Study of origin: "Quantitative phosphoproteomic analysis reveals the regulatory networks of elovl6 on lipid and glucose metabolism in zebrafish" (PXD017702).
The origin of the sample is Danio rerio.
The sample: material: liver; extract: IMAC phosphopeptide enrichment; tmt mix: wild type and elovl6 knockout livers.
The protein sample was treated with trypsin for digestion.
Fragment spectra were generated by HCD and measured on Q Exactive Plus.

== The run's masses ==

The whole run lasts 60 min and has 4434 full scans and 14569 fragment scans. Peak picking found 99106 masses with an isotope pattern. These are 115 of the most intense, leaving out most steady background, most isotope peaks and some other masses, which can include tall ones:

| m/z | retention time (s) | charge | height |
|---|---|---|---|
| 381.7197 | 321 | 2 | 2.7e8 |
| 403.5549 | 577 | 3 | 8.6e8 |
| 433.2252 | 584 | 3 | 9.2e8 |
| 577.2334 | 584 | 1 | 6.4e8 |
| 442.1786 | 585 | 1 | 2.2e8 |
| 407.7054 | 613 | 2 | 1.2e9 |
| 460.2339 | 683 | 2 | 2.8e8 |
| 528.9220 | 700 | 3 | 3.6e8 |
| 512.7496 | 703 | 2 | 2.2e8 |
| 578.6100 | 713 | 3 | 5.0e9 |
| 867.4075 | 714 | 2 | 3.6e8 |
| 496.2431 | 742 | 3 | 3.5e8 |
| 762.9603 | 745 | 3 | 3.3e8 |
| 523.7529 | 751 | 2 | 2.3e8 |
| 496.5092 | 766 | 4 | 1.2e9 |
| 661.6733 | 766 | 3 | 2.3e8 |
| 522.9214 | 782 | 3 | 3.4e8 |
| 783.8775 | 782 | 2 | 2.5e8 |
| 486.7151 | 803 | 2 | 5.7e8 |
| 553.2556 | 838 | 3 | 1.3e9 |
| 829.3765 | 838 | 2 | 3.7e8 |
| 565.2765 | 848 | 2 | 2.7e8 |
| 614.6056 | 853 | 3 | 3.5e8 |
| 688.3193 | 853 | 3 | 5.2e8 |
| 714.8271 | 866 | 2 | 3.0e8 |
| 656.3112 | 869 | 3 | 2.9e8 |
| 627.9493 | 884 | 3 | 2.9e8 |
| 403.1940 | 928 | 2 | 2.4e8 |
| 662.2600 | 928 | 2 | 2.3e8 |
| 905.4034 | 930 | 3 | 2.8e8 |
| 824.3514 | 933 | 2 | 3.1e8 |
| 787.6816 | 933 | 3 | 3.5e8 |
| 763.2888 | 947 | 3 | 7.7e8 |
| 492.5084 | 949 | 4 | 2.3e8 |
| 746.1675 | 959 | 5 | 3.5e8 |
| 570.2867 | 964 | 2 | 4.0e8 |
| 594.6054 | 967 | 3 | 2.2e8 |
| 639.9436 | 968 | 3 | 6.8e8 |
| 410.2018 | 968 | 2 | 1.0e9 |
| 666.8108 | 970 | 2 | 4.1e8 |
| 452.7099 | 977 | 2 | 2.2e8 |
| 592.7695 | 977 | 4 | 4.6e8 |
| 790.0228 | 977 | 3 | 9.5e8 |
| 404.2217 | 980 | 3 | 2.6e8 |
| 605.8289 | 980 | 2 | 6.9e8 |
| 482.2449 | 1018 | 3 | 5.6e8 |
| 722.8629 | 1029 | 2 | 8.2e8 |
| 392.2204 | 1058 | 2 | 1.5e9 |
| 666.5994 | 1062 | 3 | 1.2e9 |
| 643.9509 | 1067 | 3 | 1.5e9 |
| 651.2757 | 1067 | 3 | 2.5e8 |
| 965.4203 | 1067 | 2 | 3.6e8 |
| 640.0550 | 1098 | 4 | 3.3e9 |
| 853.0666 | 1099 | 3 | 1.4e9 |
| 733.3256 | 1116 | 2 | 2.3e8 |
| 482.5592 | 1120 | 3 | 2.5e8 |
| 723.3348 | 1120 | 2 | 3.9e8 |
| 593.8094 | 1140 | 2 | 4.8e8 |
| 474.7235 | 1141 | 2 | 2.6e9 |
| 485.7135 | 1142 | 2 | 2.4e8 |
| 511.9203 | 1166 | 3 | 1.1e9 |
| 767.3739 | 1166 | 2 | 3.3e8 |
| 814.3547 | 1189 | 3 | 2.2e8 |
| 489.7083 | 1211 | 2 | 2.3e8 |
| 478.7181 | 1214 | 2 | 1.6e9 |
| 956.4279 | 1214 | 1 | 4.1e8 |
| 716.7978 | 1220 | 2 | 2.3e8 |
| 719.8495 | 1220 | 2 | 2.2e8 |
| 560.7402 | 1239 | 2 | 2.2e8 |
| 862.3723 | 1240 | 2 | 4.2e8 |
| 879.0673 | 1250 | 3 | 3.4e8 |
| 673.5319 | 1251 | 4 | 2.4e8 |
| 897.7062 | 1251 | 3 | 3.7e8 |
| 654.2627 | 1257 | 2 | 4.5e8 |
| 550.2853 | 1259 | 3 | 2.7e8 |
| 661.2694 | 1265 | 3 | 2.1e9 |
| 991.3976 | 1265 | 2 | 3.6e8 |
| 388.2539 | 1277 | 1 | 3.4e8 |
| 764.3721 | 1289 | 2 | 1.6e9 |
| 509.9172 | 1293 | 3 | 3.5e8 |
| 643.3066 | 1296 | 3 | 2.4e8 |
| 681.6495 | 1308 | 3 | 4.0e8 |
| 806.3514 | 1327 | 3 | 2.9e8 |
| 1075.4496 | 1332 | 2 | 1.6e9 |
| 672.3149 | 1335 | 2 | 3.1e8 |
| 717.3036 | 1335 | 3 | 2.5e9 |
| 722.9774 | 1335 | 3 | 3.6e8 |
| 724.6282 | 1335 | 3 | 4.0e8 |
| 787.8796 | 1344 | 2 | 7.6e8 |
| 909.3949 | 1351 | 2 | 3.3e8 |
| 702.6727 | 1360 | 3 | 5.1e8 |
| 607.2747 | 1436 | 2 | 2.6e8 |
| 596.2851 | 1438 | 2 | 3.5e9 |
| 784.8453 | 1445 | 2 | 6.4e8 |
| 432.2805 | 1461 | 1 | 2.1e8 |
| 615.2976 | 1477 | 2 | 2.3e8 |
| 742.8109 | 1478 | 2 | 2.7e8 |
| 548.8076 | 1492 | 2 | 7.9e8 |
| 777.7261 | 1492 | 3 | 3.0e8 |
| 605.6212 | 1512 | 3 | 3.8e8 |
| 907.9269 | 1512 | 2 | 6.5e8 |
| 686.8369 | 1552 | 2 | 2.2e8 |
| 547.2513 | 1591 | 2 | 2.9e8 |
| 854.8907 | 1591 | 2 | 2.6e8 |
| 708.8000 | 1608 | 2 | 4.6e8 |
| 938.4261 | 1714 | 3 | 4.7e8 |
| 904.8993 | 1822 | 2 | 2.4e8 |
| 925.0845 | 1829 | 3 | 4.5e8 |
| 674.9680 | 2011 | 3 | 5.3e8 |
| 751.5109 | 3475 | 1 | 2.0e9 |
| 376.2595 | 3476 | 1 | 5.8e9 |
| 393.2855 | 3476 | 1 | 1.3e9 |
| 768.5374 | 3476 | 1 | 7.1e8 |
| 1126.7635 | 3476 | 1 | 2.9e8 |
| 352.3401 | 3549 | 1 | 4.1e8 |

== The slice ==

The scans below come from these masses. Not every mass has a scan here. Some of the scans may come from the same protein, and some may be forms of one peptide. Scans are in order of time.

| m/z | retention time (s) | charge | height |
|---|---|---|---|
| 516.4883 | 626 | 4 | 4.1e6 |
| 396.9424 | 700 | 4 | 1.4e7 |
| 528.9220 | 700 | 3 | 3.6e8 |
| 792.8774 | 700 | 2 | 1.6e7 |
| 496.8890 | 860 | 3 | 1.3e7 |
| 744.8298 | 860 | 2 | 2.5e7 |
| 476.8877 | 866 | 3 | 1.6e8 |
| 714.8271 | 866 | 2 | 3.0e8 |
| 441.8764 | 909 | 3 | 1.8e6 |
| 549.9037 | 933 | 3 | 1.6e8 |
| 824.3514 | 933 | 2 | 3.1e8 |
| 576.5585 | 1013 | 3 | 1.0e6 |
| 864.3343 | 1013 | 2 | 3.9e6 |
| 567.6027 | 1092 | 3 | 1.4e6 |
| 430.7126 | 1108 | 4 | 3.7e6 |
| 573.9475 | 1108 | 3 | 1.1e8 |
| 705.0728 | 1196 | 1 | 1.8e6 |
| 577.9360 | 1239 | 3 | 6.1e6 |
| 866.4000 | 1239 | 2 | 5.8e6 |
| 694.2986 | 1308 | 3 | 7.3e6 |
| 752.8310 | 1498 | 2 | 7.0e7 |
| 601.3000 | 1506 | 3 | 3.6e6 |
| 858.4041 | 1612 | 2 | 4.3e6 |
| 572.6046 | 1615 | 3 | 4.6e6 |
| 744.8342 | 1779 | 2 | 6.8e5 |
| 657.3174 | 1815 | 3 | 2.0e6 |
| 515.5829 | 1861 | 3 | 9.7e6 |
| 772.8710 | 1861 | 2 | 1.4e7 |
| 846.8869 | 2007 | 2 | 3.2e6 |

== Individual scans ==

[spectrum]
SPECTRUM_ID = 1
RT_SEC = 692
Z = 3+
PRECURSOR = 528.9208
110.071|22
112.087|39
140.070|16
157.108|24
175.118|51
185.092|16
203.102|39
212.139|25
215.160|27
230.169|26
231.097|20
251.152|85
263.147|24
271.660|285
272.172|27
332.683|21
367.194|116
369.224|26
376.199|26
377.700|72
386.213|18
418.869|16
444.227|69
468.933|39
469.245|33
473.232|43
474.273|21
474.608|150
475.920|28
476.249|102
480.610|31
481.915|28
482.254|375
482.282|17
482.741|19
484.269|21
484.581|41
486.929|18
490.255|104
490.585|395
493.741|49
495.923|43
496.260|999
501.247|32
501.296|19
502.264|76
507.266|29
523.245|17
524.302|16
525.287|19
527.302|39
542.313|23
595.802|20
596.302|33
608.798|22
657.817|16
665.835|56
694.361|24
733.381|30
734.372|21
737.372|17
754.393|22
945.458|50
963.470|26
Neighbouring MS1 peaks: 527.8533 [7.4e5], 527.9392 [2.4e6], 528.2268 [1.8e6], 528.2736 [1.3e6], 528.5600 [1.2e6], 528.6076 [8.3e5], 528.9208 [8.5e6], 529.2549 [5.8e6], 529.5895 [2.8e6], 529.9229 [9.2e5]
Peptide: [+229.1629]-RDYS[+79.9663]PDNRPR
Certainty: confident, 98%
Protein: Lipolysis-stimulated lipoprotein receptor (lsr, A0A0R4IPT5)
Peak annotations: 112.087 -> immonium R-NH3; 157.108 -> y1-H2O; 175.118 -> y1; 230.169 -> whole tag; 251.152 -> b2 2+; 263.147 -> y4-NH3 2+; 271.660 -> y4 2+; 272.172 -> y2; 332.683 -> b3 2+; 367.194 -> b4-H3PO4 2+; 377.700 -> y6 2+; 473.232 -> b6-H3PO4 2+; 484.269 -> b2-NH3; 493.741 -> y8-H3PO4 2+; 496.260 -> parent-H3PO4 3+; 501.296 -> b2; 523.245 -> parent-NH3 3+; 524.302 -> y4-H2O; 525.287 -> y4-NH3; 542.313 -> y4; 733.381 -> b4-H3PO4; 737.372 -> y6-NH3; 754.393 -> y6; 945.458 -> b6-H3PO4

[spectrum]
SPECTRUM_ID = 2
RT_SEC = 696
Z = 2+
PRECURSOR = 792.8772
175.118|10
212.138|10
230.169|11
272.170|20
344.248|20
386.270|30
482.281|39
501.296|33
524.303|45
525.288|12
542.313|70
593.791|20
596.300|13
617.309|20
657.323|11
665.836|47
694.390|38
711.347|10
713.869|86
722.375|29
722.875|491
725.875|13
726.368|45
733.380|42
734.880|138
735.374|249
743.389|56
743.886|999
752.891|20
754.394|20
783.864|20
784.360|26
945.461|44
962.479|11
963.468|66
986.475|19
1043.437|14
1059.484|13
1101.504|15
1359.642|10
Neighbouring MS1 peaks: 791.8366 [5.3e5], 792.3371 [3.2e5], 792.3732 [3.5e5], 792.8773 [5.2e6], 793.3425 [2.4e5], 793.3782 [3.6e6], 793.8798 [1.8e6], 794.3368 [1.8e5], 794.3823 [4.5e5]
Same neutral mass as scan 1, in a different charge state and at about the same time. The peaks in common include scan 1's b2, y1, y2, y4 and y6.
Peptide: [+229.1629]-RDYS[+79.9663]PDNRPR
Certainty: confident, 99%
Protein: Lipolysis-stimulated lipoprotein receptor (lsr, A0A0R4IPT5)
Peak annotations: 175.118 -> y1; 230.169 -> whole tag; 272.170 -> y2; 386.270 -> b1; 501.296 -> b2; 524.303 -> y4-H2O; 525.288 -> y4-NH3; 542.313 -> y4; 733.380 -> b4-H3PO4; 743.886 -> parent-H3PO4 2+; 754.394 -> y6; 783.864 -> parent-H2O 2+; 784.360 -> parent-NH3 2+; 945.461 -> b6-H3PO4; 986.475 -> y8-H3PO4; 1043.437 -> b6; 1101.504 -> y9-H3PO4

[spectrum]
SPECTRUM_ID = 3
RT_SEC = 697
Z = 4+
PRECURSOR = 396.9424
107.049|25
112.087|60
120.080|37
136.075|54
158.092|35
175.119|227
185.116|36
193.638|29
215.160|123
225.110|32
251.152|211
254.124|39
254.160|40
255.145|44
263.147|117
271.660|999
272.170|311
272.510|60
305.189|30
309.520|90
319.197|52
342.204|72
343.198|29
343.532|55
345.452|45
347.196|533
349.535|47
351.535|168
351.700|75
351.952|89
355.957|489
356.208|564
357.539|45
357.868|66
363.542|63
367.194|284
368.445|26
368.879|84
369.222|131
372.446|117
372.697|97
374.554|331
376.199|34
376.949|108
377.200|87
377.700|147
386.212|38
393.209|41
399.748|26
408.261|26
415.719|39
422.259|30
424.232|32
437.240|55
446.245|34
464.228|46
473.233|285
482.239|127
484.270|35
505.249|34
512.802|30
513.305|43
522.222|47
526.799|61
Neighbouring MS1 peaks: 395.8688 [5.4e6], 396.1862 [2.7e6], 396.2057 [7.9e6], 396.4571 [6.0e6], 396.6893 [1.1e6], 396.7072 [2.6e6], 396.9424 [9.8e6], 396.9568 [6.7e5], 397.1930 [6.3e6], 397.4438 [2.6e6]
Same neutral mass as scan 1, in a different charge state and at about the same time. The peaks in common include scan 1's b2 2+, y1, y2, y4 2+ and y6 2+.
Peptide: [+229.1629]-RDYS[+79.9663]PDNRPR
Certainty: confident, 98%
Protein: Lipolysis-stimulated lipoprotein receptor (lsr, A0A0R4IPT5)
Peak annotations: 112.087 -> immonium R-NH3; 136.075 -> immonium Y; 158.092 -> y1-NH3; 175.119 -> y1; 193.638 -> b1 2+; 251.152 -> b2 2+; 254.160 -> y2-H2O; 255.145 -> y2-NH3; 263.147 -> y4-NH3 2+; 271.660 -> y4 2+; 272.170 -> y2; 367.194 -> b4-H3PO4 2+; 372.446 -> parent-H3PO4 4+; 372.697 -> parent-H3PO4 4+ isotope; 377.700 -> y6 2+; 415.719 -> b5-H3PO4 2+; 473.233 -> b6-H3PO4 2+; 484.270 -> b2-NH3; 522.222 -> b6 2+

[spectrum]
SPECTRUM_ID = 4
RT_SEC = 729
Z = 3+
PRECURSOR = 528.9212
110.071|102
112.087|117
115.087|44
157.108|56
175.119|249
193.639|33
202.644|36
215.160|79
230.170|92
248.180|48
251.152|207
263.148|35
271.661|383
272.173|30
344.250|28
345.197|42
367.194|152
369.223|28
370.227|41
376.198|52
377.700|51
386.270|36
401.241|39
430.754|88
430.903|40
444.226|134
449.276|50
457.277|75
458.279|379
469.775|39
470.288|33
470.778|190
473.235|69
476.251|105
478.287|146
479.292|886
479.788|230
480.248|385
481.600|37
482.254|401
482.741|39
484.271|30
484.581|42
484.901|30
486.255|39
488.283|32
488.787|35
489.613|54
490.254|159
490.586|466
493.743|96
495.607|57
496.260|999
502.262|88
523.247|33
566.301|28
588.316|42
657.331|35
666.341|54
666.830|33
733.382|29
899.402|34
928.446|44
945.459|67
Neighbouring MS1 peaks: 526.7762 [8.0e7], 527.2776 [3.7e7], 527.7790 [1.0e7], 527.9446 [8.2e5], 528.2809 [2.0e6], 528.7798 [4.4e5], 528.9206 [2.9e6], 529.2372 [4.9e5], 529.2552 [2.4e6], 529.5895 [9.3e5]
The same precursor as scan 1. Recurring here: that scan's b2 2+, y1, y2, y4 2+ and y6 2+.
Peptide: [+229.1629]-RDYS[+79.9663]PDNRPR
Certainty: confident, 99%
Protein: Lipolysis-stimulated lipoprotein receptor (lsr, A0A0R4IPT5)
Peak annotations: 112.087 -> immonium R-NH3; 157.108 -> y1-H2O; 175.119 -> y1; 193.639 -> b1 2+; 230.170 -> whole tag; 251.152 -> b2 2+; 263.148 -> y4-NH3 2+; 271.661 -> y4 2+; 272.173 -> y2; 367.194 -> b4-H3PO4 2+; 377.700 -> y6 2+; 386.270 -> b1; 473.235 -> b6-H3PO4 2+; 484.271 -> b2-NH3; 493.743 -> y8-H3PO4 2+; 496.260 -> parent-H3PO4 3+; 523.247 -> parent-NH3 3+; 733.382 -> b4-H3PO4; 945.459 -> b6-H3PO4

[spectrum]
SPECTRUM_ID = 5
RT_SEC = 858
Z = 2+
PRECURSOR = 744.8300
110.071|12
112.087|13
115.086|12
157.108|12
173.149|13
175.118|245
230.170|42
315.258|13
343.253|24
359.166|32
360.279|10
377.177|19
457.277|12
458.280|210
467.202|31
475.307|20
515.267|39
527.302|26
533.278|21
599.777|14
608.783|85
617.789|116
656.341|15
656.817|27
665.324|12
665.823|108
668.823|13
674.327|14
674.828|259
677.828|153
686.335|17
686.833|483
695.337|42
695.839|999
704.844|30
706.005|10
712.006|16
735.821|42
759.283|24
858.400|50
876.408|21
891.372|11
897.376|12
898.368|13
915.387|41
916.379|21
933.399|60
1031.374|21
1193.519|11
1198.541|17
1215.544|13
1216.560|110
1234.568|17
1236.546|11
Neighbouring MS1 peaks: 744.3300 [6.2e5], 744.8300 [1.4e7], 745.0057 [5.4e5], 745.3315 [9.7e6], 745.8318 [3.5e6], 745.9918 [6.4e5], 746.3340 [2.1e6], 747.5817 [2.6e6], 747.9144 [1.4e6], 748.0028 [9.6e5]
Peptide: [+229.1629]-LDS[+79.9663]ESDRSDR
Certainty: possible, 60%
Could also be: [+229.1629]-LDSES[+79.9663]DRSDR - unlikely, 25%; [+229.1629]-LDSESDRS[+79.9663]DR - unlikely, 10%
Same sequence; the site is what is uncertain.
Protein: Lipolysis-stimulated lipoprotein receptor (lsr, A0A0R4IPT5)
Peak annotations (best match): 112.087 -> immonium R-NH3; 157.108 -> y1-H2O; 175.118 -> y1; 230.170 -> whole tag; 315.258 -> a1; 343.253 -> b1; 359.166 -> y3-H2O; 377.177 -> y3; 458.280 -> b2; 467.202 -> y8-H3PO4 2+; 515.267 -> y4-H2O; 527.302 -> b3-H3PO4; 533.278 -> y4; 608.783 -> b9-H3PO4 2+; 656.341 -> b4-H3PO4; 695.839 -> parent-H3PO4 2+; 735.821 -> parent-H2O 2+; 858.400 -> b6-H3PO4; 933.399 -> y8-H3PO4; 1031.374 -> y8; 1216.560 -> b9-H3PO4

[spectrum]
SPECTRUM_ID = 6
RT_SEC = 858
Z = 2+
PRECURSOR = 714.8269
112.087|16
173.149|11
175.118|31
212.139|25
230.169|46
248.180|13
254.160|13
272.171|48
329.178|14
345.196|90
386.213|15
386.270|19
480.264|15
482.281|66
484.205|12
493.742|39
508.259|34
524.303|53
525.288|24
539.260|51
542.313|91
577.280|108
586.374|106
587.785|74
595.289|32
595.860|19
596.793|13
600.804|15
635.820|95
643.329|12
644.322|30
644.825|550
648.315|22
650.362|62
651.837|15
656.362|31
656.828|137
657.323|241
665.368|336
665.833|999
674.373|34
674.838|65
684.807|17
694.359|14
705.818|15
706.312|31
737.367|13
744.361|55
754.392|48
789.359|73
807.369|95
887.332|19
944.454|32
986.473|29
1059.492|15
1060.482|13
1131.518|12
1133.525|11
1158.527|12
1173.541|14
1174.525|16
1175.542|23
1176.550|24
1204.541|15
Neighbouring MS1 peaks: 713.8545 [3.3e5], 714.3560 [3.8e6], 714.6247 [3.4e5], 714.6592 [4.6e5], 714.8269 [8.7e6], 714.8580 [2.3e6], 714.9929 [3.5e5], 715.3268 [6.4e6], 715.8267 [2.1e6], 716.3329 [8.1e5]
Relative to scan 2, the neutral mass is about 156.10 Da lighter. Shared peaks include scan 2's y1, y2, y4 and y6. Moved by the same mass: that scan's b2 to 345.196 (b1 here), b6 to 887.332 (b5 here).
Peptide: [+229.1629]-DYS[+79.9663]PDNRPR
Certainty: confident, 99%
Protein: Lipolysis-stimulated lipoprotein receptor (lsr, A0A0R4IPT5)
Peak annotations: 112.087 -> immonium R-NH3; 175.118 -> y1; 230.169 -> whole tag; 254.160 -> y2-H2O; 272.171 -> y2; 345.196 -> b1; 480.264 -> a2; 493.742 -> y8-H3PO4 2+; 508.259 -> b2; 524.303 -> y4-H2O; 525.288 -> y4-NH3; 542.313 -> y4; 577.280 -> b3-H3PO4; 665.833 -> parent-H3PO4 2+; 705.818 -> parent-H2O 2+; 706.312 -> parent-NH3 2+; 737.367 -> y6-NH3; 754.392 -> y6; 789.359 -> b5-H3PO4; 887.332 -> b5; 986.473 -> y8-H3PO4

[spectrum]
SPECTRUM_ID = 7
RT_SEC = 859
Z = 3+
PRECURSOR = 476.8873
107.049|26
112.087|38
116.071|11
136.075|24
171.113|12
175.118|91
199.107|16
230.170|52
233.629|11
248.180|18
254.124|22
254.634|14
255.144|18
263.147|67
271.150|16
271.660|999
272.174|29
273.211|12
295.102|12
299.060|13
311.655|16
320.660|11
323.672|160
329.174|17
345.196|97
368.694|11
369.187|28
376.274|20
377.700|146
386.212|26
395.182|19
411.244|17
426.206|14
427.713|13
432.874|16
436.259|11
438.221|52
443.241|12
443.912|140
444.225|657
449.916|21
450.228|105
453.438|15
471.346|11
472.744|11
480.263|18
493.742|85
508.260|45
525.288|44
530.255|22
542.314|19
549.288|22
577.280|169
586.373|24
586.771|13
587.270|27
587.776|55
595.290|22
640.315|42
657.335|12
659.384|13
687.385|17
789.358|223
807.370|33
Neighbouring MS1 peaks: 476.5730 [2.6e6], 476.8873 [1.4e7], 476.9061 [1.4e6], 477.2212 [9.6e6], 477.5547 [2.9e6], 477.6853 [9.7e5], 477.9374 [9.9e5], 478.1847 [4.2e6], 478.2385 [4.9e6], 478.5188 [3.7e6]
The same neutral mass as scan 6, in a different charge state and at about the same time. Shared peaks include scan 6's b1, b2, y1, y2 and y4.
Peptide: [+229.1629]-DYS[+79.9663]PDNRPR
Certainty: confident, 99%
Protein: Lipolysis-stimulated lipoprotein receptor (lsr, A0A0R4IPT5)
Peak annotations: 112.087 -> immonium R-NH3; 136.075 -> immonium Y; 175.118 -> y1; 230.170 -> whole tag; 255.144 -> y2-NH3; 263.147 -> y4-NH3 2+; 271.150 -> NR internal; 271.660 -> y4 2+; 272.174 -> y2; 320.660 -> y5-NH3 2+; 329.174 -> y5 2+; 345.196 -> b1; 368.694 -> y6-H2O 2+; 369.187 -> y6-NH3 2+; 377.700 -> y6 2+; 411.244 -> y3-NH3; 444.225 -> parent-H3PO4 3+; 480.263 -> a2; 493.742 -> y8-H3PO4 2+; 508.260 -> b2; 525.288 -> y4-NH3; 530.255 -> b7-H3PO4 2+; 542.314 -> y4; 577.280 -> b3-H3PO4; 640.315 -> y5-NH3; 657.335 -> y5; 789.358 -> b5-H3PO4

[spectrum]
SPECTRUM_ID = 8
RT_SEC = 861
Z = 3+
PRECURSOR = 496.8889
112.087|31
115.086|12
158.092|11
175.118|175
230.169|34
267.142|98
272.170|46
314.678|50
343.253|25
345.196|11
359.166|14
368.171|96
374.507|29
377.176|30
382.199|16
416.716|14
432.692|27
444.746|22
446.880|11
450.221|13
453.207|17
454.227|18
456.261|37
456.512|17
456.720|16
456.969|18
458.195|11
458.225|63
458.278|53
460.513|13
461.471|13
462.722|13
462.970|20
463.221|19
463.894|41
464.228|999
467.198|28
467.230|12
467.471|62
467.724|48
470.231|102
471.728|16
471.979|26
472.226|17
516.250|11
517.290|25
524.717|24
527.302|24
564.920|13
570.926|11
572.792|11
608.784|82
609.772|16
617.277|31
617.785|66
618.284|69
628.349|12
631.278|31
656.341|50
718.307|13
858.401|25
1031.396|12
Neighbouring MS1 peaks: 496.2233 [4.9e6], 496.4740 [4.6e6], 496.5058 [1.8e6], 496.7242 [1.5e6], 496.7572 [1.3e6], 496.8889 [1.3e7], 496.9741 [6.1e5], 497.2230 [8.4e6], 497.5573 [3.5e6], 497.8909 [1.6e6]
Peptide: [+229.1629]-LDS[+79.9663]ESDRSDR
Certainty: confident, 99%
Protein: Lipolysis-stimulated lipoprotein receptor (lsr, A0A0R4IPT5)
Peak annotations: 112.087 -> immonium R-NH3; 158.092 -> y1-NH3; 175.118 -> y1; 230.169 -> whole tag; 267.142 -> y4 2+; 343.253 -> b1; 359.166 -> y3-H2O; 368.171 -> y6 2+; 377.176 -> y3; 432.692 -> y7 2+; 458.278 -> b2; 464.228 -> parent-H3PO4 3+; 467.198 -> y8-H3PO4 2+; 516.250 -> y4-NH3; 524.717 -> y9-H3PO4 2+; 527.302 -> b3-H3PO4; 608.784 -> b9-H3PO4 2+; 631.278 -> y5-NH3; 656.341 -> b4-H3PO4; 718.307 -> y6-NH3; 858.401 -> b6-H3PO4

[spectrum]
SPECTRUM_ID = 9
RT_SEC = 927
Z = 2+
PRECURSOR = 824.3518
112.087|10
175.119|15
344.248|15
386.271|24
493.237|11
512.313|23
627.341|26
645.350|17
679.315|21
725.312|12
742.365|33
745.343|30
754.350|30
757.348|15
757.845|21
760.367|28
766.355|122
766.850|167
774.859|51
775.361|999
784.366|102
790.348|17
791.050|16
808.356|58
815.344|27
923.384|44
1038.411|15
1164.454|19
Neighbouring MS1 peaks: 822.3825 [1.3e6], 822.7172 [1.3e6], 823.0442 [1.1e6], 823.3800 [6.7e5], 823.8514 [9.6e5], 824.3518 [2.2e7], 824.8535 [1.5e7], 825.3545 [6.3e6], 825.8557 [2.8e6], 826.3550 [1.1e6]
Peptide: [+229.1629]-RGS[+79.9663]DDEWSSSGR
Certainty: confident, 99%
Protein: Lipolysis-stimulated lipoprotein receptor (lsr, A0A0R4IPT5)
Peak annotations: 112.087 -> immonium R-NH3; 175.119 -> y1; 386.271 -> b1; 493.237 -> y5; 512.313 -> b3-H3PO4; 627.341 -> b4-H3PO4; 679.315 -> y6; 725.312 -> b4; 742.365 -> b5-H3PO4; 775.361 -> parent-H3PO4 2+; 790.348 -> y7-H2O; 808.356 -> y7; 815.344 -> parent-H2O 2+; 923.384 -> y8; 1038.411 -> y9; 1164.454 -> y11-H3PO4

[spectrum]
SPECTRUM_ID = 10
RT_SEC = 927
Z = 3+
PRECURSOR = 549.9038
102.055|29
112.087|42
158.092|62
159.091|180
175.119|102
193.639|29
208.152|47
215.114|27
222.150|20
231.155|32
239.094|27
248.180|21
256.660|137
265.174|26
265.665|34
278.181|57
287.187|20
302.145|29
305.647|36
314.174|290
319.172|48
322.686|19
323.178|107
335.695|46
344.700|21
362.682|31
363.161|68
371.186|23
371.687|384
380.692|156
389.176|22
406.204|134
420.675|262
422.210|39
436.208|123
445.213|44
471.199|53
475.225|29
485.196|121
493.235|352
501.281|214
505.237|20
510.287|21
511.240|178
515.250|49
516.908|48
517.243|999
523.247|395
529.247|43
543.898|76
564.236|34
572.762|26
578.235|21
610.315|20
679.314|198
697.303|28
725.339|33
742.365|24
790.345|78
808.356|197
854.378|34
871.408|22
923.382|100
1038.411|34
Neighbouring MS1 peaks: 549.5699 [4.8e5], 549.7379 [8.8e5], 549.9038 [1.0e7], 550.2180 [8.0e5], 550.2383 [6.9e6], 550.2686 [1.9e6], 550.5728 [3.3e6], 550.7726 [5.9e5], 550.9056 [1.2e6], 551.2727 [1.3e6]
The same neutral mass as scan 9, in a different charge state and at about the same time. The peaks in common include scan 9's y1, y5, y6, y7, y8 and y9.
Peptide: [+229.1629]-RGS[+79.9663]DDEWSSSGR
Certainty: confident, 99%
Protein: Lipolysis-stimulated lipoprotein receptor (lsr, A0A0R4IPT5)
Peak annotations: 102.055 -> immonium E; 112.087 -> immonium R-NH3; 158.092 -> y1-NH3; 159.091 -> immonium W; 175.119 -> y1; 193.639 -> b1 2+; 215.114 -> y2-NH3; 222.150 -> b2 2+; 256.660 -> b3-H3PO4 2+; 302.145 -> y3-NH3; 305.647 -> b3 2+; 314.174 -> b4-H3PO4 2+; 319.172 -> y3; 363.161 -> b4 2+; 371.687 -> b5-H3PO4 2+; 389.176 -> y4-NH3; 406.204 -> y4; 420.675 -> b5 2+; 436.208 -> b6-H3PO4 2+; 475.225 -> y5-H2O; 485.196 -> b6 2+; 493.235 -> y5; 517.243 -> parent-H3PO4 3+; 529.247 -> b7-H3PO4 2+; 543.898 -> parent-H2O 3+; 572.762 -> b8-H3PO4 2+; 578.235 -> b7 2+; 679.314 -> y6; 742.365 -> b5-H3PO4; 790.345 -> y7-H2O; 808.356 -> y7; 871.408 -> b6-H3PO4; 923.382 -> y8; 1038.411 -> y9

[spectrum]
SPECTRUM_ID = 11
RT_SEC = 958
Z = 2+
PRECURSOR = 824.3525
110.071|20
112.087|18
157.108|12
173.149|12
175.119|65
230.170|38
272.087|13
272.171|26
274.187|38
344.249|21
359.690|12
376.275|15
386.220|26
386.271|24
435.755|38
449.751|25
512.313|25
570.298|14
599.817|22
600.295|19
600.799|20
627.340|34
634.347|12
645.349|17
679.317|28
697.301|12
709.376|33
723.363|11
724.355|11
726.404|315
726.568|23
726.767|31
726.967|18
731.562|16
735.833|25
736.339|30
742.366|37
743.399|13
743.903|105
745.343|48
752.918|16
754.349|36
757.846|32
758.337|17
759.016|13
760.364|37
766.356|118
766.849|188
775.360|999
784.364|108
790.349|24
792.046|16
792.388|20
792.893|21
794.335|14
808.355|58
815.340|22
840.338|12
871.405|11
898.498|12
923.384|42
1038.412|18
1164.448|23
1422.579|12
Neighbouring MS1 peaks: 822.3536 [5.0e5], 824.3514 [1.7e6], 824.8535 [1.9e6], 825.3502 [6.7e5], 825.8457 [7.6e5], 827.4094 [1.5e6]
Same neutral mass as scan 10, in a different charge state. Recurring here: that scan's y1, y6, y7, y8 and y9.
Peptide: [+229.1629]-RGS[+79.9663]DDEWSSSGR
Certainty: confident, 99%
Protein: Lipolysis-stimulated lipoprotein receptor (lsr, A0A0R4IPT5)
Peak annotations: 112.087 -> immonium R-NH3; 157.108 -> y1-H2O; 175.119 -> y1; 230.170 -> whole tag; 386.271 -> b1; 512.313 -> b3-H3PO4; 627.340 -> b4-H3PO4; 679.317 -> y6; 742.366 -> b5-H3PO4; 775.360 -> parent-H3PO4 2+; 790.349 -> y7-H2O; 808.355 -> y7; 815.340 -> parent-H2O 2+; 840.338 -> b5; 871.405 -> b6-H3PO4; 923.384 -> y8; 1038.412 -> y9; 1164.448 -> y11-H3PO4

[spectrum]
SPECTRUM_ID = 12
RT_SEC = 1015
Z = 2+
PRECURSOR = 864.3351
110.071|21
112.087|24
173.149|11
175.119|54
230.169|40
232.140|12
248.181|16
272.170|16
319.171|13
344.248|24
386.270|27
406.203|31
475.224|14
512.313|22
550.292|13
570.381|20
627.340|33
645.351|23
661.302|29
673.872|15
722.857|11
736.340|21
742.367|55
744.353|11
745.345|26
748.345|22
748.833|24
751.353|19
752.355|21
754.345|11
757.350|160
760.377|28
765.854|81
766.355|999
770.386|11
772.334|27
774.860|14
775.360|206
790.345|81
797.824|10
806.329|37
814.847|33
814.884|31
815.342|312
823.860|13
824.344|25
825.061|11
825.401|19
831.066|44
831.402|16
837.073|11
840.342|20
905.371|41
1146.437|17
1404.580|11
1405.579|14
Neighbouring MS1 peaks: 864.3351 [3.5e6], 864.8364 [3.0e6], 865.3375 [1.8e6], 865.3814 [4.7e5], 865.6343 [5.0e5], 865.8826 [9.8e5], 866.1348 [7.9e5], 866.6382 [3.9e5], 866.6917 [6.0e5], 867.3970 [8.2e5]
Against scan 11, the neutral mass is about 79.97 Da heavier. The peaks in common include scan 11's b1, b5 and y1.
Peptide: [+229.1629]-RGS[+79.9663]DDEWS[+79.9663]SSGR
Certainty: probable, 90%
Could also be: [+229.1629]-RGS[+79.9663]DDEWSS[+79.9663]SGR - unlikely, 10%
Same sequence; the site is what is uncertain.
Protein: Lipolysis-stimulated lipoprotein receptor (lsr, A0A0R4IPT5)
Peak annotations (best match): 112.087 -> immonium R-NH3; 175.119 -> y1; 230.169 -> whole tag; 232.140 -> y2; 319.171 -> y3; 386.270 -> b1; 406.203 -> y4; 475.224 -> y5-H3PO4; 512.313 -> b3-H3PO4; 627.340 -> b4-H3PO4; 661.302 -> y6-H3PO4; 742.367 -> b5-H3PO4; 790.345 -> y7-H3PO4; 815.342 -> parent-H3PO4 2+; 840.342 -> b5; 905.371 -> y8-H3PO4

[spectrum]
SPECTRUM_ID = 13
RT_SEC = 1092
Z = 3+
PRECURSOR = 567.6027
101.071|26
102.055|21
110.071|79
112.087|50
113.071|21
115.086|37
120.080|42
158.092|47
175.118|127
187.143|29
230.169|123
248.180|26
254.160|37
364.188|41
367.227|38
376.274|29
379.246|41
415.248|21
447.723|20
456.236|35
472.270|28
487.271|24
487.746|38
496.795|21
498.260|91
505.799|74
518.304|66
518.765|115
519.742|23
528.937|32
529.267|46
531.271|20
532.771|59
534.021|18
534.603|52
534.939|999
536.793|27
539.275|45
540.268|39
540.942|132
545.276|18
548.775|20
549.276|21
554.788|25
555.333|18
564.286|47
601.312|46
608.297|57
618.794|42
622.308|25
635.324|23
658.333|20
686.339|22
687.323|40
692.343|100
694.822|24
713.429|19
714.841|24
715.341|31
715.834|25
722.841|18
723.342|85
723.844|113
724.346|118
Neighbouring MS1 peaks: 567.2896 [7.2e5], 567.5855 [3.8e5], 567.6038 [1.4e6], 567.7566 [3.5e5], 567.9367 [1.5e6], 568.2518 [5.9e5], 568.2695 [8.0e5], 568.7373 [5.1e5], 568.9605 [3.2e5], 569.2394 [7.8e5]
Peptide: [+229.1629]-HGDS[+79.9663]FRGAGFQGR
Certainty: confident, 99%
Protein: Lipolysis-stimulated lipoprotein receptor (lsr, A0A0R4IPT5)
Peak annotations: 101.071 -> immonium Q; 110.071 -> immonium H; 112.087 -> immonium R-NH3; 120.080 -> immonium F; 158.092 -> y1-NH3; 175.118 -> y1; 230.169 -> whole tag; 367.227 -> b1; 456.236 -> b6-H3PO4 2+; 498.260 -> y9 2+; 532.771 -> y10-H3PO4 2+; 534.939 -> parent-H3PO4 3+; 539.275 -> b3; 548.775 -> b9-H3PO4 2+; 549.276 -> b9-H3PO4 2+ isotope; 564.286 -> y5; 608.297 -> b4-H3PO4; 618.794 -> y12-H3PO4 2+; 622.308 -> b10-H3PO4 2+; 635.324 -> y6; 686.339 -> b11-H3PO4 2+; 692.343 -> y7

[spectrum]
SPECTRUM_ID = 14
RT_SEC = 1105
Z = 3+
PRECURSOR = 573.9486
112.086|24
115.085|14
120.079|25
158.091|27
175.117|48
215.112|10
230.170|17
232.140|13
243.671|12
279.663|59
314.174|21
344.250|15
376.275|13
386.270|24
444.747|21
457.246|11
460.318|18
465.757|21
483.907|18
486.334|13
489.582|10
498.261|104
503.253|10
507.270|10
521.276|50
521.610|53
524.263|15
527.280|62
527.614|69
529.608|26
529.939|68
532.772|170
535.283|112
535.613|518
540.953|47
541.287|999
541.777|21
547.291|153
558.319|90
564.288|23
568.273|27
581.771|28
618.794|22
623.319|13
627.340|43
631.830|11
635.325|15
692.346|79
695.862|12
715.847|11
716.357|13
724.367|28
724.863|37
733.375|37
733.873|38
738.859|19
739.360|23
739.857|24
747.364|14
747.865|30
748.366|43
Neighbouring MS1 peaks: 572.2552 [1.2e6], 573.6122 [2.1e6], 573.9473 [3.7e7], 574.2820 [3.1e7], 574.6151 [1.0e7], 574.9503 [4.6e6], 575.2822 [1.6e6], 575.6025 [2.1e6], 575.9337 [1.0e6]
Peptide: [+229.1629]-RGDS[+79.9663]FRGAGFQGR
Certainty: confident, 99%
Protein: a variant or close relative of Lipolysis-stimulated lipoprotein receptor (lsr, A0A0R4IPT5)
Peak annotations: 112.086 -> immonium R-NH3; 120.079 -> immonium F; 158.091 -> y1-NH3; 175.117 -> y1; 215.112 -> y2-NH3; 230.170 -> whole tag; 232.140 -> y2; 279.663 -> b3 2+; 314.174 -> b4-H3PO4 2+; 386.270 -> b1; 465.757 -> b6-H3PO4 2+; 498.261 -> y9 2+; 507.270 -> y4; 532.772 -> y10-H3PO4 2+; 541.287 -> parent-H3PO4 3+; 558.319 -> b3; 564.288 -> y5; 568.273 -> parent-NH3 3+; 618.794 -> y12-H3PO4 2+; 627.340 -> b4-H3PO4; 631.830 -> b10-H3PO4 2+; 635.325 -> y6; 692.346 -> y7; 695.862 -> b11-H3PO4 2+; 724.367 -> b12-H3PO4 2+; 724.863 -> b12-H3PO4 2+ isotope

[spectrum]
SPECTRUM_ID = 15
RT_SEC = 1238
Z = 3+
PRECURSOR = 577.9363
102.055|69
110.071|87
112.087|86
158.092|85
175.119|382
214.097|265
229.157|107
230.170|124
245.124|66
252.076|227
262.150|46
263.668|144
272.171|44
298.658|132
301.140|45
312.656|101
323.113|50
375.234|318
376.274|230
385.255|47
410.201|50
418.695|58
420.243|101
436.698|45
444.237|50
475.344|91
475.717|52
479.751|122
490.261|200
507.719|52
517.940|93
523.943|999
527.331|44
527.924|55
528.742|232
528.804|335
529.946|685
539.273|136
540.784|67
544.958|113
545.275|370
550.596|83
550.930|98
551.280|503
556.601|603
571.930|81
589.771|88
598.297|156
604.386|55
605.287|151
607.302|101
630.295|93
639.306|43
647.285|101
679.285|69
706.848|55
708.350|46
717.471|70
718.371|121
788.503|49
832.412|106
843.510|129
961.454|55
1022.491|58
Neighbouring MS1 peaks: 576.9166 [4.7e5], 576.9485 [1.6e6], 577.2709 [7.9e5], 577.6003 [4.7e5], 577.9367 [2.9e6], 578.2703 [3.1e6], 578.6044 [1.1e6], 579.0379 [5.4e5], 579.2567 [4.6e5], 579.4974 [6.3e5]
Peptide: [+229.1629]-ARS[+79.9663]M[+15.9949]ENLDDISR
Certainty: confident, 99%
Protein: Lipolysis-stimulated lipoprotein receptor (lsr, A0A0R4IPT5)
Peak annotations: 102.055 -> immonium E; 112.087 -> immonium R-NH3; 158.092 -> y1-NH3; 175.119 -> y1; 229.157 -> b2 2+; 230.170 -> whole tag; 245.124 -> y2-NH3; 262.150 -> y2; 263.668 -> b3-H3PO4 2+; 312.656 -> b3 2+; 375.234 -> y3; 490.261 -> y4; 507.719 -> b6 2+; 545.275 -> parent-H3PO4 3+; 556.601 -> parent-CH4SO 3+; 571.930 -> parent-H2O 3+; 605.287 -> y5; 630.295 -> b9-H3PO4 2+; 679.285 -> b9 2+; 718.371 -> y6; 832.412 -> y7; 961.454 -> y8

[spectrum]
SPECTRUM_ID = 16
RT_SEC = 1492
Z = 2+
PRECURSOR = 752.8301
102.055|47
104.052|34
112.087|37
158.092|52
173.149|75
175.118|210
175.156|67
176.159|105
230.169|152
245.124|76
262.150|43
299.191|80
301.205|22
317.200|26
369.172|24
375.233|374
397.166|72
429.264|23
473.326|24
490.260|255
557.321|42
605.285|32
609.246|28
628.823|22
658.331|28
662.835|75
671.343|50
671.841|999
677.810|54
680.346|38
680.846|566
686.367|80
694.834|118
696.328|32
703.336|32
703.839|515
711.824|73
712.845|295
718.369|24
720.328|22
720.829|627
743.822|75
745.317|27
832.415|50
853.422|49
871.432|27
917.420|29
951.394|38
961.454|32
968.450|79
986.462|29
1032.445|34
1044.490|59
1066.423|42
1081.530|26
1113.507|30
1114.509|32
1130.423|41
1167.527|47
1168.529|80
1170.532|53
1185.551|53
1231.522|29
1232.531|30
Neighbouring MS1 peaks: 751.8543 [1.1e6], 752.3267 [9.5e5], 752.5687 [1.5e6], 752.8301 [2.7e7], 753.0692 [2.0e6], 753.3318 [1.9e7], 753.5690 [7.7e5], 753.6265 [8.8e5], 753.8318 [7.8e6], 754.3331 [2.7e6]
Compared with scan 15, the neutral mass is about 227.14 Da lighter. The peaks in common include that scan's y1, y2, y3, y4, y5, y6, y7 and y8.
Peptide: [+229.1629]-S[+79.9663]M[+15.9949]ENLDDISR
Certainty: confident, 99%
Protein: Lipolysis-stimulated lipoprotein receptor (lsr, A0A0R4IPT5)
Peak annotations: 102.055 -> immonium E; 104.052 -> immonium M; 112.087 -> immonium R-NH3; 158.092 -> y1-NH3; 175.118 -> y1; 230.169 -> whole tag; 245.124 -> y2-NH3; 262.150 -> y2; 369.172 -> a1; 375.233 -> y3; 397.166 -> b1; 490.260 -> y4; 605.285 -> y5; 609.246 -> b3-CH4SO; 703.839 -> parent-H3PO4 2+; 718.369 -> y6; 720.829 -> parent-CH4SO 2+; 743.822 -> parent-H2O 2+; 832.415 -> y7; 917.420 -> b6-H3PO4; 951.394 -> b6-CH4SO; 961.454 -> y8; 1032.445 -> b7-H3PO4; 1044.490 -> y9-CH4SO; 1066.423 -> b7-CH4SO; 1130.423 -> b7

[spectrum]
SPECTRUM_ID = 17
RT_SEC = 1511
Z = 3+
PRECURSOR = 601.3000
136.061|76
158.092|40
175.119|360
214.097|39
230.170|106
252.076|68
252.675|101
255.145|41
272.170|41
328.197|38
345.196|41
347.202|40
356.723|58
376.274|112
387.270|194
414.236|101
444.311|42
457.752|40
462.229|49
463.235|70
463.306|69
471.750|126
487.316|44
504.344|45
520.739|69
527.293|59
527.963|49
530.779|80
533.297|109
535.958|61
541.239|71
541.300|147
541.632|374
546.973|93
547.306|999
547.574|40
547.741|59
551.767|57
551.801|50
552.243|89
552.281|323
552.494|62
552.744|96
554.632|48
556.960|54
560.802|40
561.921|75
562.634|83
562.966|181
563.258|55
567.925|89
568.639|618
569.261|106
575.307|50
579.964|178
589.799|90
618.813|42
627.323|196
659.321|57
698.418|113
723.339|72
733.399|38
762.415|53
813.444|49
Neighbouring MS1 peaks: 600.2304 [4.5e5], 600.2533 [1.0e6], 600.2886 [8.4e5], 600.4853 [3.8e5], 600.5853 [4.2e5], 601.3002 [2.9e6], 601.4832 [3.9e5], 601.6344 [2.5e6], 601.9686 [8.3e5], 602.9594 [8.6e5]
Peptide: [+229.1629]-TRS[+79.9663]RDDLM[+15.9949]DLVR
Certainty: probable, 90%
Could also be: [+229.1629]-T[+79.9663]RSRDDLM[+15.9949]DLVR - unlikely, 10%
Same sequence; the site is what is uncertain.
Protein: Lipolysis-stimulated lipoprotein receptor (lsr, A0A0R4IPT5)
Peak annotations (best match): 158.092 -> y1-NH3; 175.119 -> y1; 230.170 -> whole tag; 356.723 -> b4-H3PO4 2+; 387.270 -> y3; 414.236 -> b5-H3PO4 2+; 471.750 -> b6-H3PO4 2+; 487.316 -> b2; 520.739 -> b6 2+; 568.639 -> parent-H3PO4 3+; 579.964 -> parent-CH4SO 3+; 659.321 -> b9-H3PO4 2+; 698.418 -> y6-CH4SO; 762.415 -> y6; 813.444 -> y7-CH4SO

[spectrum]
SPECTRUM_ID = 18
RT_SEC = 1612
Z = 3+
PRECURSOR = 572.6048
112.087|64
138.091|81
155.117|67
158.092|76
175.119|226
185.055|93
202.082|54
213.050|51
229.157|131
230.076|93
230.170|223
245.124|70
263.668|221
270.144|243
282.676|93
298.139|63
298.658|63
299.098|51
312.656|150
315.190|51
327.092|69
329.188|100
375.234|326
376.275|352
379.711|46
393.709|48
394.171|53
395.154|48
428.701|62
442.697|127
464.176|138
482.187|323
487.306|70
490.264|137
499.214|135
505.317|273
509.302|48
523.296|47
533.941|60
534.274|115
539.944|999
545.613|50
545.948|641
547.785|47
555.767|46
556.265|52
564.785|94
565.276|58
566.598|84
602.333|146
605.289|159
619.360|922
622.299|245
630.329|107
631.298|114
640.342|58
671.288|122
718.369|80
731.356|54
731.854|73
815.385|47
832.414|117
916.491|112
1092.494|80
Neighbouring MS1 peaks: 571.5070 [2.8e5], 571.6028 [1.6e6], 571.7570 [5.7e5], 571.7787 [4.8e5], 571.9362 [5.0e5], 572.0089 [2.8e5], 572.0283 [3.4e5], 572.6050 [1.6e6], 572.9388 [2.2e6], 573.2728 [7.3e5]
Against scan 15, the neutral mass is about 15.99 Da lighter. Recurring here: that scan's b2 2+, b3 2+, y1, y3, y4, y5, y6 and y7. Moved by the same mass, divided by the ion's charge: scan 15's b9 2+ to 671.288.
Peptide: [+229.1629]-ARS[+79.9663]MENLDDISR
Certainty: confident, 99%
Protein: Lipolysis-stimulated lipoprotein receptor (lsr, A0A0R4IPT5)
Peak annotations: 112.087 -> immonium R-NH3; 158.092 -> y1-NH3; 175.119 -> y1; 229.157 -> b2 2+; 230.170 -> whole tag; 245.124 -> y2-NH3; 263.668 -> b3-H3PO4 2+; 312.656 -> b3 2+; 329.188 -> b4-H3PO4 2+; 375.234 -> y3; 393.709 -> b5-H3PO4 2+; 442.697 -> b5 2+; 490.264 -> y4; 539.944 -> parent-H3PO4 3+; 556.265 -> b7 2+; 564.785 -> b8-H3PO4 2+; 566.598 -> parent-H2O 3+; 605.289 -> y5; 622.299 -> b9-H3PO4 2+; 671.288 -> b9 2+; 718.369 -> y6; 815.385 -> y7-NH3; 832.414 -> y7; 1092.494 -> y9

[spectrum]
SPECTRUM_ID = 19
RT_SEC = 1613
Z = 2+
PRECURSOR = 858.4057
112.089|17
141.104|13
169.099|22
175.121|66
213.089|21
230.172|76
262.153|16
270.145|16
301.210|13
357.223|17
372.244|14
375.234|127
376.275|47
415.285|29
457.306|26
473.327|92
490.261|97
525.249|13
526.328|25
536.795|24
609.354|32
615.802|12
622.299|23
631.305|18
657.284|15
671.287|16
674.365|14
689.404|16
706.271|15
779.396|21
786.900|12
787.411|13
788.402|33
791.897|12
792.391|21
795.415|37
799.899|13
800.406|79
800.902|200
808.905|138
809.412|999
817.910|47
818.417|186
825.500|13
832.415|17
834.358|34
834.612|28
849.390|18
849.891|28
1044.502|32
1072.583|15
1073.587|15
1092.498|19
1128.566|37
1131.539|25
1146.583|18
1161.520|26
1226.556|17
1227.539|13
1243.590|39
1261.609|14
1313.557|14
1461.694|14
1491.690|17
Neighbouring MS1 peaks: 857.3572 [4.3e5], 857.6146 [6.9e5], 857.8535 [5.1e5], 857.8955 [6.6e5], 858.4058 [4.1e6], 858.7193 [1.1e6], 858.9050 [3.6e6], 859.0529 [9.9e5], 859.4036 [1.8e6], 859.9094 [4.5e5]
Same neutral mass as scan 18, in a different charge state and at about the same time. Shared peaks include scan 18's b9 2+, y1, y3, y4, y7 and y9.
Peptide: [+229.1629]-ARS[+79.9663]MENLDDISR
Certainty: confident, 99%
Protein: Lipolysis-stimulated lipoprotein receptor (lsr, A0A0R4IPT5)
Peak annotations: 175.121 -> y1; 230.172 -> whole tag; 262.153 -> y2; 301.210 -> b1; 357.223 -> y3-H2O; 375.234 -> y3; 457.306 -> b2; 490.261 -> y4; 526.328 -> b3-H3PO4; 622.299 -> b9-H3PO4 2+; 671.287 -> b9 2+; 809.412 -> parent-H3PO4 2+; 832.415 -> y7; 849.390 -> parent-H2O 2+; 849.891 -> parent-NH3 2+; 1092.498 -> y9; 1128.566 -> b8-H3PO4; 1161.520 -> y10-H3PO4; 1226.556 -> b8; 1243.590 -> b9-H3PO4

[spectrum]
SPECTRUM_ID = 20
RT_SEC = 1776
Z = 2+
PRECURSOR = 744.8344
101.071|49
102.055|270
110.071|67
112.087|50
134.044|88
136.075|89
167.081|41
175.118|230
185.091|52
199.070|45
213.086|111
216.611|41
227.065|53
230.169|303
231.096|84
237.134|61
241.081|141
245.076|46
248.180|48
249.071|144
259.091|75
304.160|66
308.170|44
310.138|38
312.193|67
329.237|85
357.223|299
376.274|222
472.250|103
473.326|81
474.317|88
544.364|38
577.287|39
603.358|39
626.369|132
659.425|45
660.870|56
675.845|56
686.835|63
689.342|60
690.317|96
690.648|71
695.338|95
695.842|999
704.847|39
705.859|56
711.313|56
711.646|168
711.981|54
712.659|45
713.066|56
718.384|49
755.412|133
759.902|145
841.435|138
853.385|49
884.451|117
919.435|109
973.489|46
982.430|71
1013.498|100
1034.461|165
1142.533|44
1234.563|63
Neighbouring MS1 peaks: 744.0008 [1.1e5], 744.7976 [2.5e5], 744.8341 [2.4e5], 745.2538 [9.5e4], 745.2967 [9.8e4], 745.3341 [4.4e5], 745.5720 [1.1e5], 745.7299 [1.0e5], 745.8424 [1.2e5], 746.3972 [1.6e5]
Peptide: [+229.1629]-SMENLDDIS[+79.9663]R
Certainty: probable, 90%
Protein: Lipolysis-stimulated lipoprotein receptor (lsr, A0A0R4IPT5)
Peak annotations: 102.055 -> immonium E; 112.087 -> immonium R-NH3; 175.118 -> y1; 230.169 -> whole tag; 357.223 -> y3-H3PO4; 472.250 -> y4-H3PO4; 577.287 -> b3; 695.842 -> parent-H3PO4 2+; 919.435 -> b6; 1034.461 -> b7

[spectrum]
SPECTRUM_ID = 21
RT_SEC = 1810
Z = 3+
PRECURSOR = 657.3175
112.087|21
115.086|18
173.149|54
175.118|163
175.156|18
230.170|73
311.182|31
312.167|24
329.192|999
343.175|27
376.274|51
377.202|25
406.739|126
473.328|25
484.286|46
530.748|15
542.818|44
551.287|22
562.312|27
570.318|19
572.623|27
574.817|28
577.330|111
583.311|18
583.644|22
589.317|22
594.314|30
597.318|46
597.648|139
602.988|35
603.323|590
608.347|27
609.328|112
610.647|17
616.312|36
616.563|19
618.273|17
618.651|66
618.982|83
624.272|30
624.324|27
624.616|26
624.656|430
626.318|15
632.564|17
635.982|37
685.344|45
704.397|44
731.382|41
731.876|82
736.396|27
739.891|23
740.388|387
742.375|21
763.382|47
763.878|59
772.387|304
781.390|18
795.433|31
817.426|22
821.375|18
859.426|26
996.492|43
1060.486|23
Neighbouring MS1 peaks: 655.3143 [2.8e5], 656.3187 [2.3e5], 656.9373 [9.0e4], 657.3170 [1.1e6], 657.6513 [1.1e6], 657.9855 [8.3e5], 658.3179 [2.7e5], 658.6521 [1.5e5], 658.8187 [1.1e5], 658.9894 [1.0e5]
Peptide: [+229.1629]-S[+79.9663]RDDLM[+15.9949]DLVRDPGR
Certainty: probable, 90%
Protein: Lipolysis-stimulated lipoprotein receptor (lsr, A0A0R4IPT5)
Peak annotations: 112.087 -> immonium R-NH3; 175.118 -> y1; 230.170 -> whole tag; 311.182 -> y3-H2O; 312.167 -> y3-NH3; 329.192 -> y3; 343.175 -> b4-H3PO4 2+; 406.739 -> y7 2+; 484.286 -> DLVR internal; 530.748 -> b7-H3PO4 2+; 562.312 -> y10-CH4SO 2+; 570.318 -> b3-H3PO4; 594.314 -> y10 2+; 624.656 -> parent-H3PO4 3+; 635.982 -> parent-CH4SO 3+; 685.344 -> b4-H3PO4; 772.387 -> b11-H3PO4 2+; 821.375 -> b11 2+; 1060.486 -> b7-H3PO4

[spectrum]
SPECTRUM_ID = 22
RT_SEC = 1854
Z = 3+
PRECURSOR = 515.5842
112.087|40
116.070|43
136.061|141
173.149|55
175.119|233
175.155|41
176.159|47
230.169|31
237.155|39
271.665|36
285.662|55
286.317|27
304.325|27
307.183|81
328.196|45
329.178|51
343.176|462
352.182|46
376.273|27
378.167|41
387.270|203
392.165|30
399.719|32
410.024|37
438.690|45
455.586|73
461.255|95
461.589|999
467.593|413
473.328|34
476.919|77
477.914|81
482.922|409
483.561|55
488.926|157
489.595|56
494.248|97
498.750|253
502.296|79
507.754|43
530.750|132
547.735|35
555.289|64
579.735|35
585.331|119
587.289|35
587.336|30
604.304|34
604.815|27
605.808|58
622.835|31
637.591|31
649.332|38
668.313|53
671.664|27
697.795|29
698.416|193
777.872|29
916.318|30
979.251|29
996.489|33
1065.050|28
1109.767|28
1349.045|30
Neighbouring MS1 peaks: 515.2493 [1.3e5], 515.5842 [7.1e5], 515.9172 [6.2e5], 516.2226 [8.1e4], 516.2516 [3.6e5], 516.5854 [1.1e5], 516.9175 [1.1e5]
Compared with scan 17, the neutral mass is about 257.15 Da lighter. Shared peaks include that scan's y1 and y3. Moved by the same mass, divided by the ion's charge: that scan's b6 2+ to 392.165 (b4 2+ here).
Peptide: [+229.1629]-S[+79.9663]RDDLM[+15.9949]DLVR
Certainty: confident, 99%
Protein: Lipolysis-stimulated lipoprotein receptor (lsr, A0A0R4IPT5)
Peak annotations: 112.087 -> immonium R-NH3; 175.119 -> y1; 230.169 -> whole tag; 285.662 -> b3-H3PO4 2+; 343.176 -> b4-H3PO4 2+; 387.270 -> y3; 392.165 -> b4 2+; 399.719 -> b5-H3PO4 2+; 482.922 -> parent-H3PO4 3+; 494.248 -> parent-CH4SO 3+; 502.296 -> y4; 530.750 -> b7-H3PO4 2+; 579.735 -> b7 2+; 585.331 -> y5-CH4SO; 587.289 -> b8-H3PO4 2+; 649.332 -> y5; 698.416 -> y6-CH4SO

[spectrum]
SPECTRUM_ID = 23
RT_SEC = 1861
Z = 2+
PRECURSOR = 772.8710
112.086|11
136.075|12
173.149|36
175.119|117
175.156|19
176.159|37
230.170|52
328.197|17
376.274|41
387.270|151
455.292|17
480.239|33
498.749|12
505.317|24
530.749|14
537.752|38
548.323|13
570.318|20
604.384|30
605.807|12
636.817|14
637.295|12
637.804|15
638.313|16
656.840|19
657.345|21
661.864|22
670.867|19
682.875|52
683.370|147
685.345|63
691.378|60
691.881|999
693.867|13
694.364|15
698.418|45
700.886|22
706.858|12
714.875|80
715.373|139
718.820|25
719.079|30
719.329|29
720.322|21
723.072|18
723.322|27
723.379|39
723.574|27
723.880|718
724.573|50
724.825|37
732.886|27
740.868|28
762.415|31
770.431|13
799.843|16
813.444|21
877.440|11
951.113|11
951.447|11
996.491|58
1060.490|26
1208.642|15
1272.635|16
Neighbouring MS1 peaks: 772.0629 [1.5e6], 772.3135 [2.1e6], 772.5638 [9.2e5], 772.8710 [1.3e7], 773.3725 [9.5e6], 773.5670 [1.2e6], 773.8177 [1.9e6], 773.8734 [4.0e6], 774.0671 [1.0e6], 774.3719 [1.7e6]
Against scan 17, this peptide measures about 257.15 Da lighter. Shared peaks include that scan's y1, y3 and y6.
Peptide: [+229.1629]-S[+79.9663]RDDLM[+15.9949]DLVR
Certainty: confident, 99%
Protein: Lipolysis-stimulated lipoprotein receptor (lsr, A0A0R4IPT5)
Peak annotations: 112.086 -> immonium R-NH3; 175.119 -> y1; 230.170 -> whole tag; 387.270 -> y3; 455.292 -> b2-H3PO4; 530.749 -> b7-H3PO4 2+; 570.318 -> b3-H3PO4; 636.817 -> b9-H3PO4 2+; 685.345 -> b4-H3PO4; 698.418 -> y6-CH4SO; 723.880 -> parent-H3PO4 2+; 740.868 -> parent-CH4SO 2+; 762.415 -> y6; 813.444 -> y7-CH4SO; 877.440 -> y7; 1060.490 -> b7-H3PO4; 1272.635 -> b9-H3PO4

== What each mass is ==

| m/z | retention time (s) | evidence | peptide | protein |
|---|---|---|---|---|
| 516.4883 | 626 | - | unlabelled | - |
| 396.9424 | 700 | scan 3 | [+229.1629]-RDYS[+79.9663]PDNRPR | lsr |
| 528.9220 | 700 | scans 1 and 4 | [+229.1629]-RDYS[+79.9663]PDNRPR | lsr |
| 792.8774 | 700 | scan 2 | [+229.1629]-RDYS[+79.9663]PDNRPR | lsr |
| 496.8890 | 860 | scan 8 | [+229.1629]-LDS[+79.9663]ESDRSDR | lsr |
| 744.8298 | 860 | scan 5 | [+229.1629]-LDS[+79.9663]ESDRSDR (site uncertain) | lsr |
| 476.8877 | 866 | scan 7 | [+229.1629]-DYS[+79.9663]PDNRPR | lsr |
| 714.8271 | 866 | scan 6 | [+229.1629]-DYS[+79.9663]PDNRPR | lsr |
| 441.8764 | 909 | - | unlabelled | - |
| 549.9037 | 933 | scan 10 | [+229.1629]-RGS[+79.9663]DDEWSSSGR | lsr |
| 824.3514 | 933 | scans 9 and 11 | [+229.1629]-RGS[+79.9663]DDEWSSSGR | lsr |
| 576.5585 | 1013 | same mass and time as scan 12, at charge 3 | [+229.1629]-RGS[+79.9663]DDEWS[+79.9663]SSGR (site uncertain) | lsr |
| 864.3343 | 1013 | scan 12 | [+229.1629]-RGS[+79.9663]DDEWS[+79.9663]SSGR (site uncertain) | lsr |
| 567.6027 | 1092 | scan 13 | [+229.1629]-HGDS[+79.9663]FRGAGFQGR | lsr |
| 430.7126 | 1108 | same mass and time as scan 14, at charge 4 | [+229.1629]-RGDS[+79.9663]FRGAGFQGR | a variant or close relative of lsr |
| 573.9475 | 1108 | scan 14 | [+229.1629]-RGDS[+79.9663]FRGAGFQGR | a variant or close relative of lsr |
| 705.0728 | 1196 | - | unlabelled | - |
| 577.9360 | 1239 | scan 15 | [+229.1629]-ARS[+79.9663]M[+15.9949]ENLDDISR | lsr |
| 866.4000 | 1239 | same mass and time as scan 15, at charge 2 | [+229.1629]-ARS[+79.9663]M[+15.9949]ENLDDISR | lsr |
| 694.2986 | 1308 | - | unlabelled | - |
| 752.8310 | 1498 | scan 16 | [+229.1629]-S[+79.9663]M[+15.9949]ENLDDISR | lsr |
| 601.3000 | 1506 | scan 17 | [+229.1629]-TRS[+79.9663]RDDLM[+15.9949]DLVR (site uncertain) | lsr |
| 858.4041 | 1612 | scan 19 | [+229.1629]-ARS[+79.9663]MENLDDISR | lsr |
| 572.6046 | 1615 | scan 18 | [+229.1629]-ARS[+79.9663]MENLDDISR | lsr |
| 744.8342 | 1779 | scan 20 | [+229.1629]-SMENLDDIS[+79.9663]R | lsr |
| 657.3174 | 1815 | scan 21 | [+229.1629]-S[+79.9663]RDDLM[+15.9949]DLVRDPGR | lsr |
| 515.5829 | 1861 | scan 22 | [+229.1629]-S[+79.9663]RDDLM[+15.9949]DLVR | lsr |
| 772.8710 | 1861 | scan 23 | [+229.1629]-S[+79.9663]RDDLM[+15.9949]DLVR | lsr |
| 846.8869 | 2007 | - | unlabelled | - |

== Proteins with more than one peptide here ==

- Scans 1, 2, 3, 4, 5, 6, 7, 8, 9, 10, 11, 12, 13, 14, 15, 16, 17, 18, 19, 20, 21, 22 and 23: 11 peptides of Lipolysis-stimulated lipoprotein receptor (lsr, A0A0R4IPT5) or of its close relatives.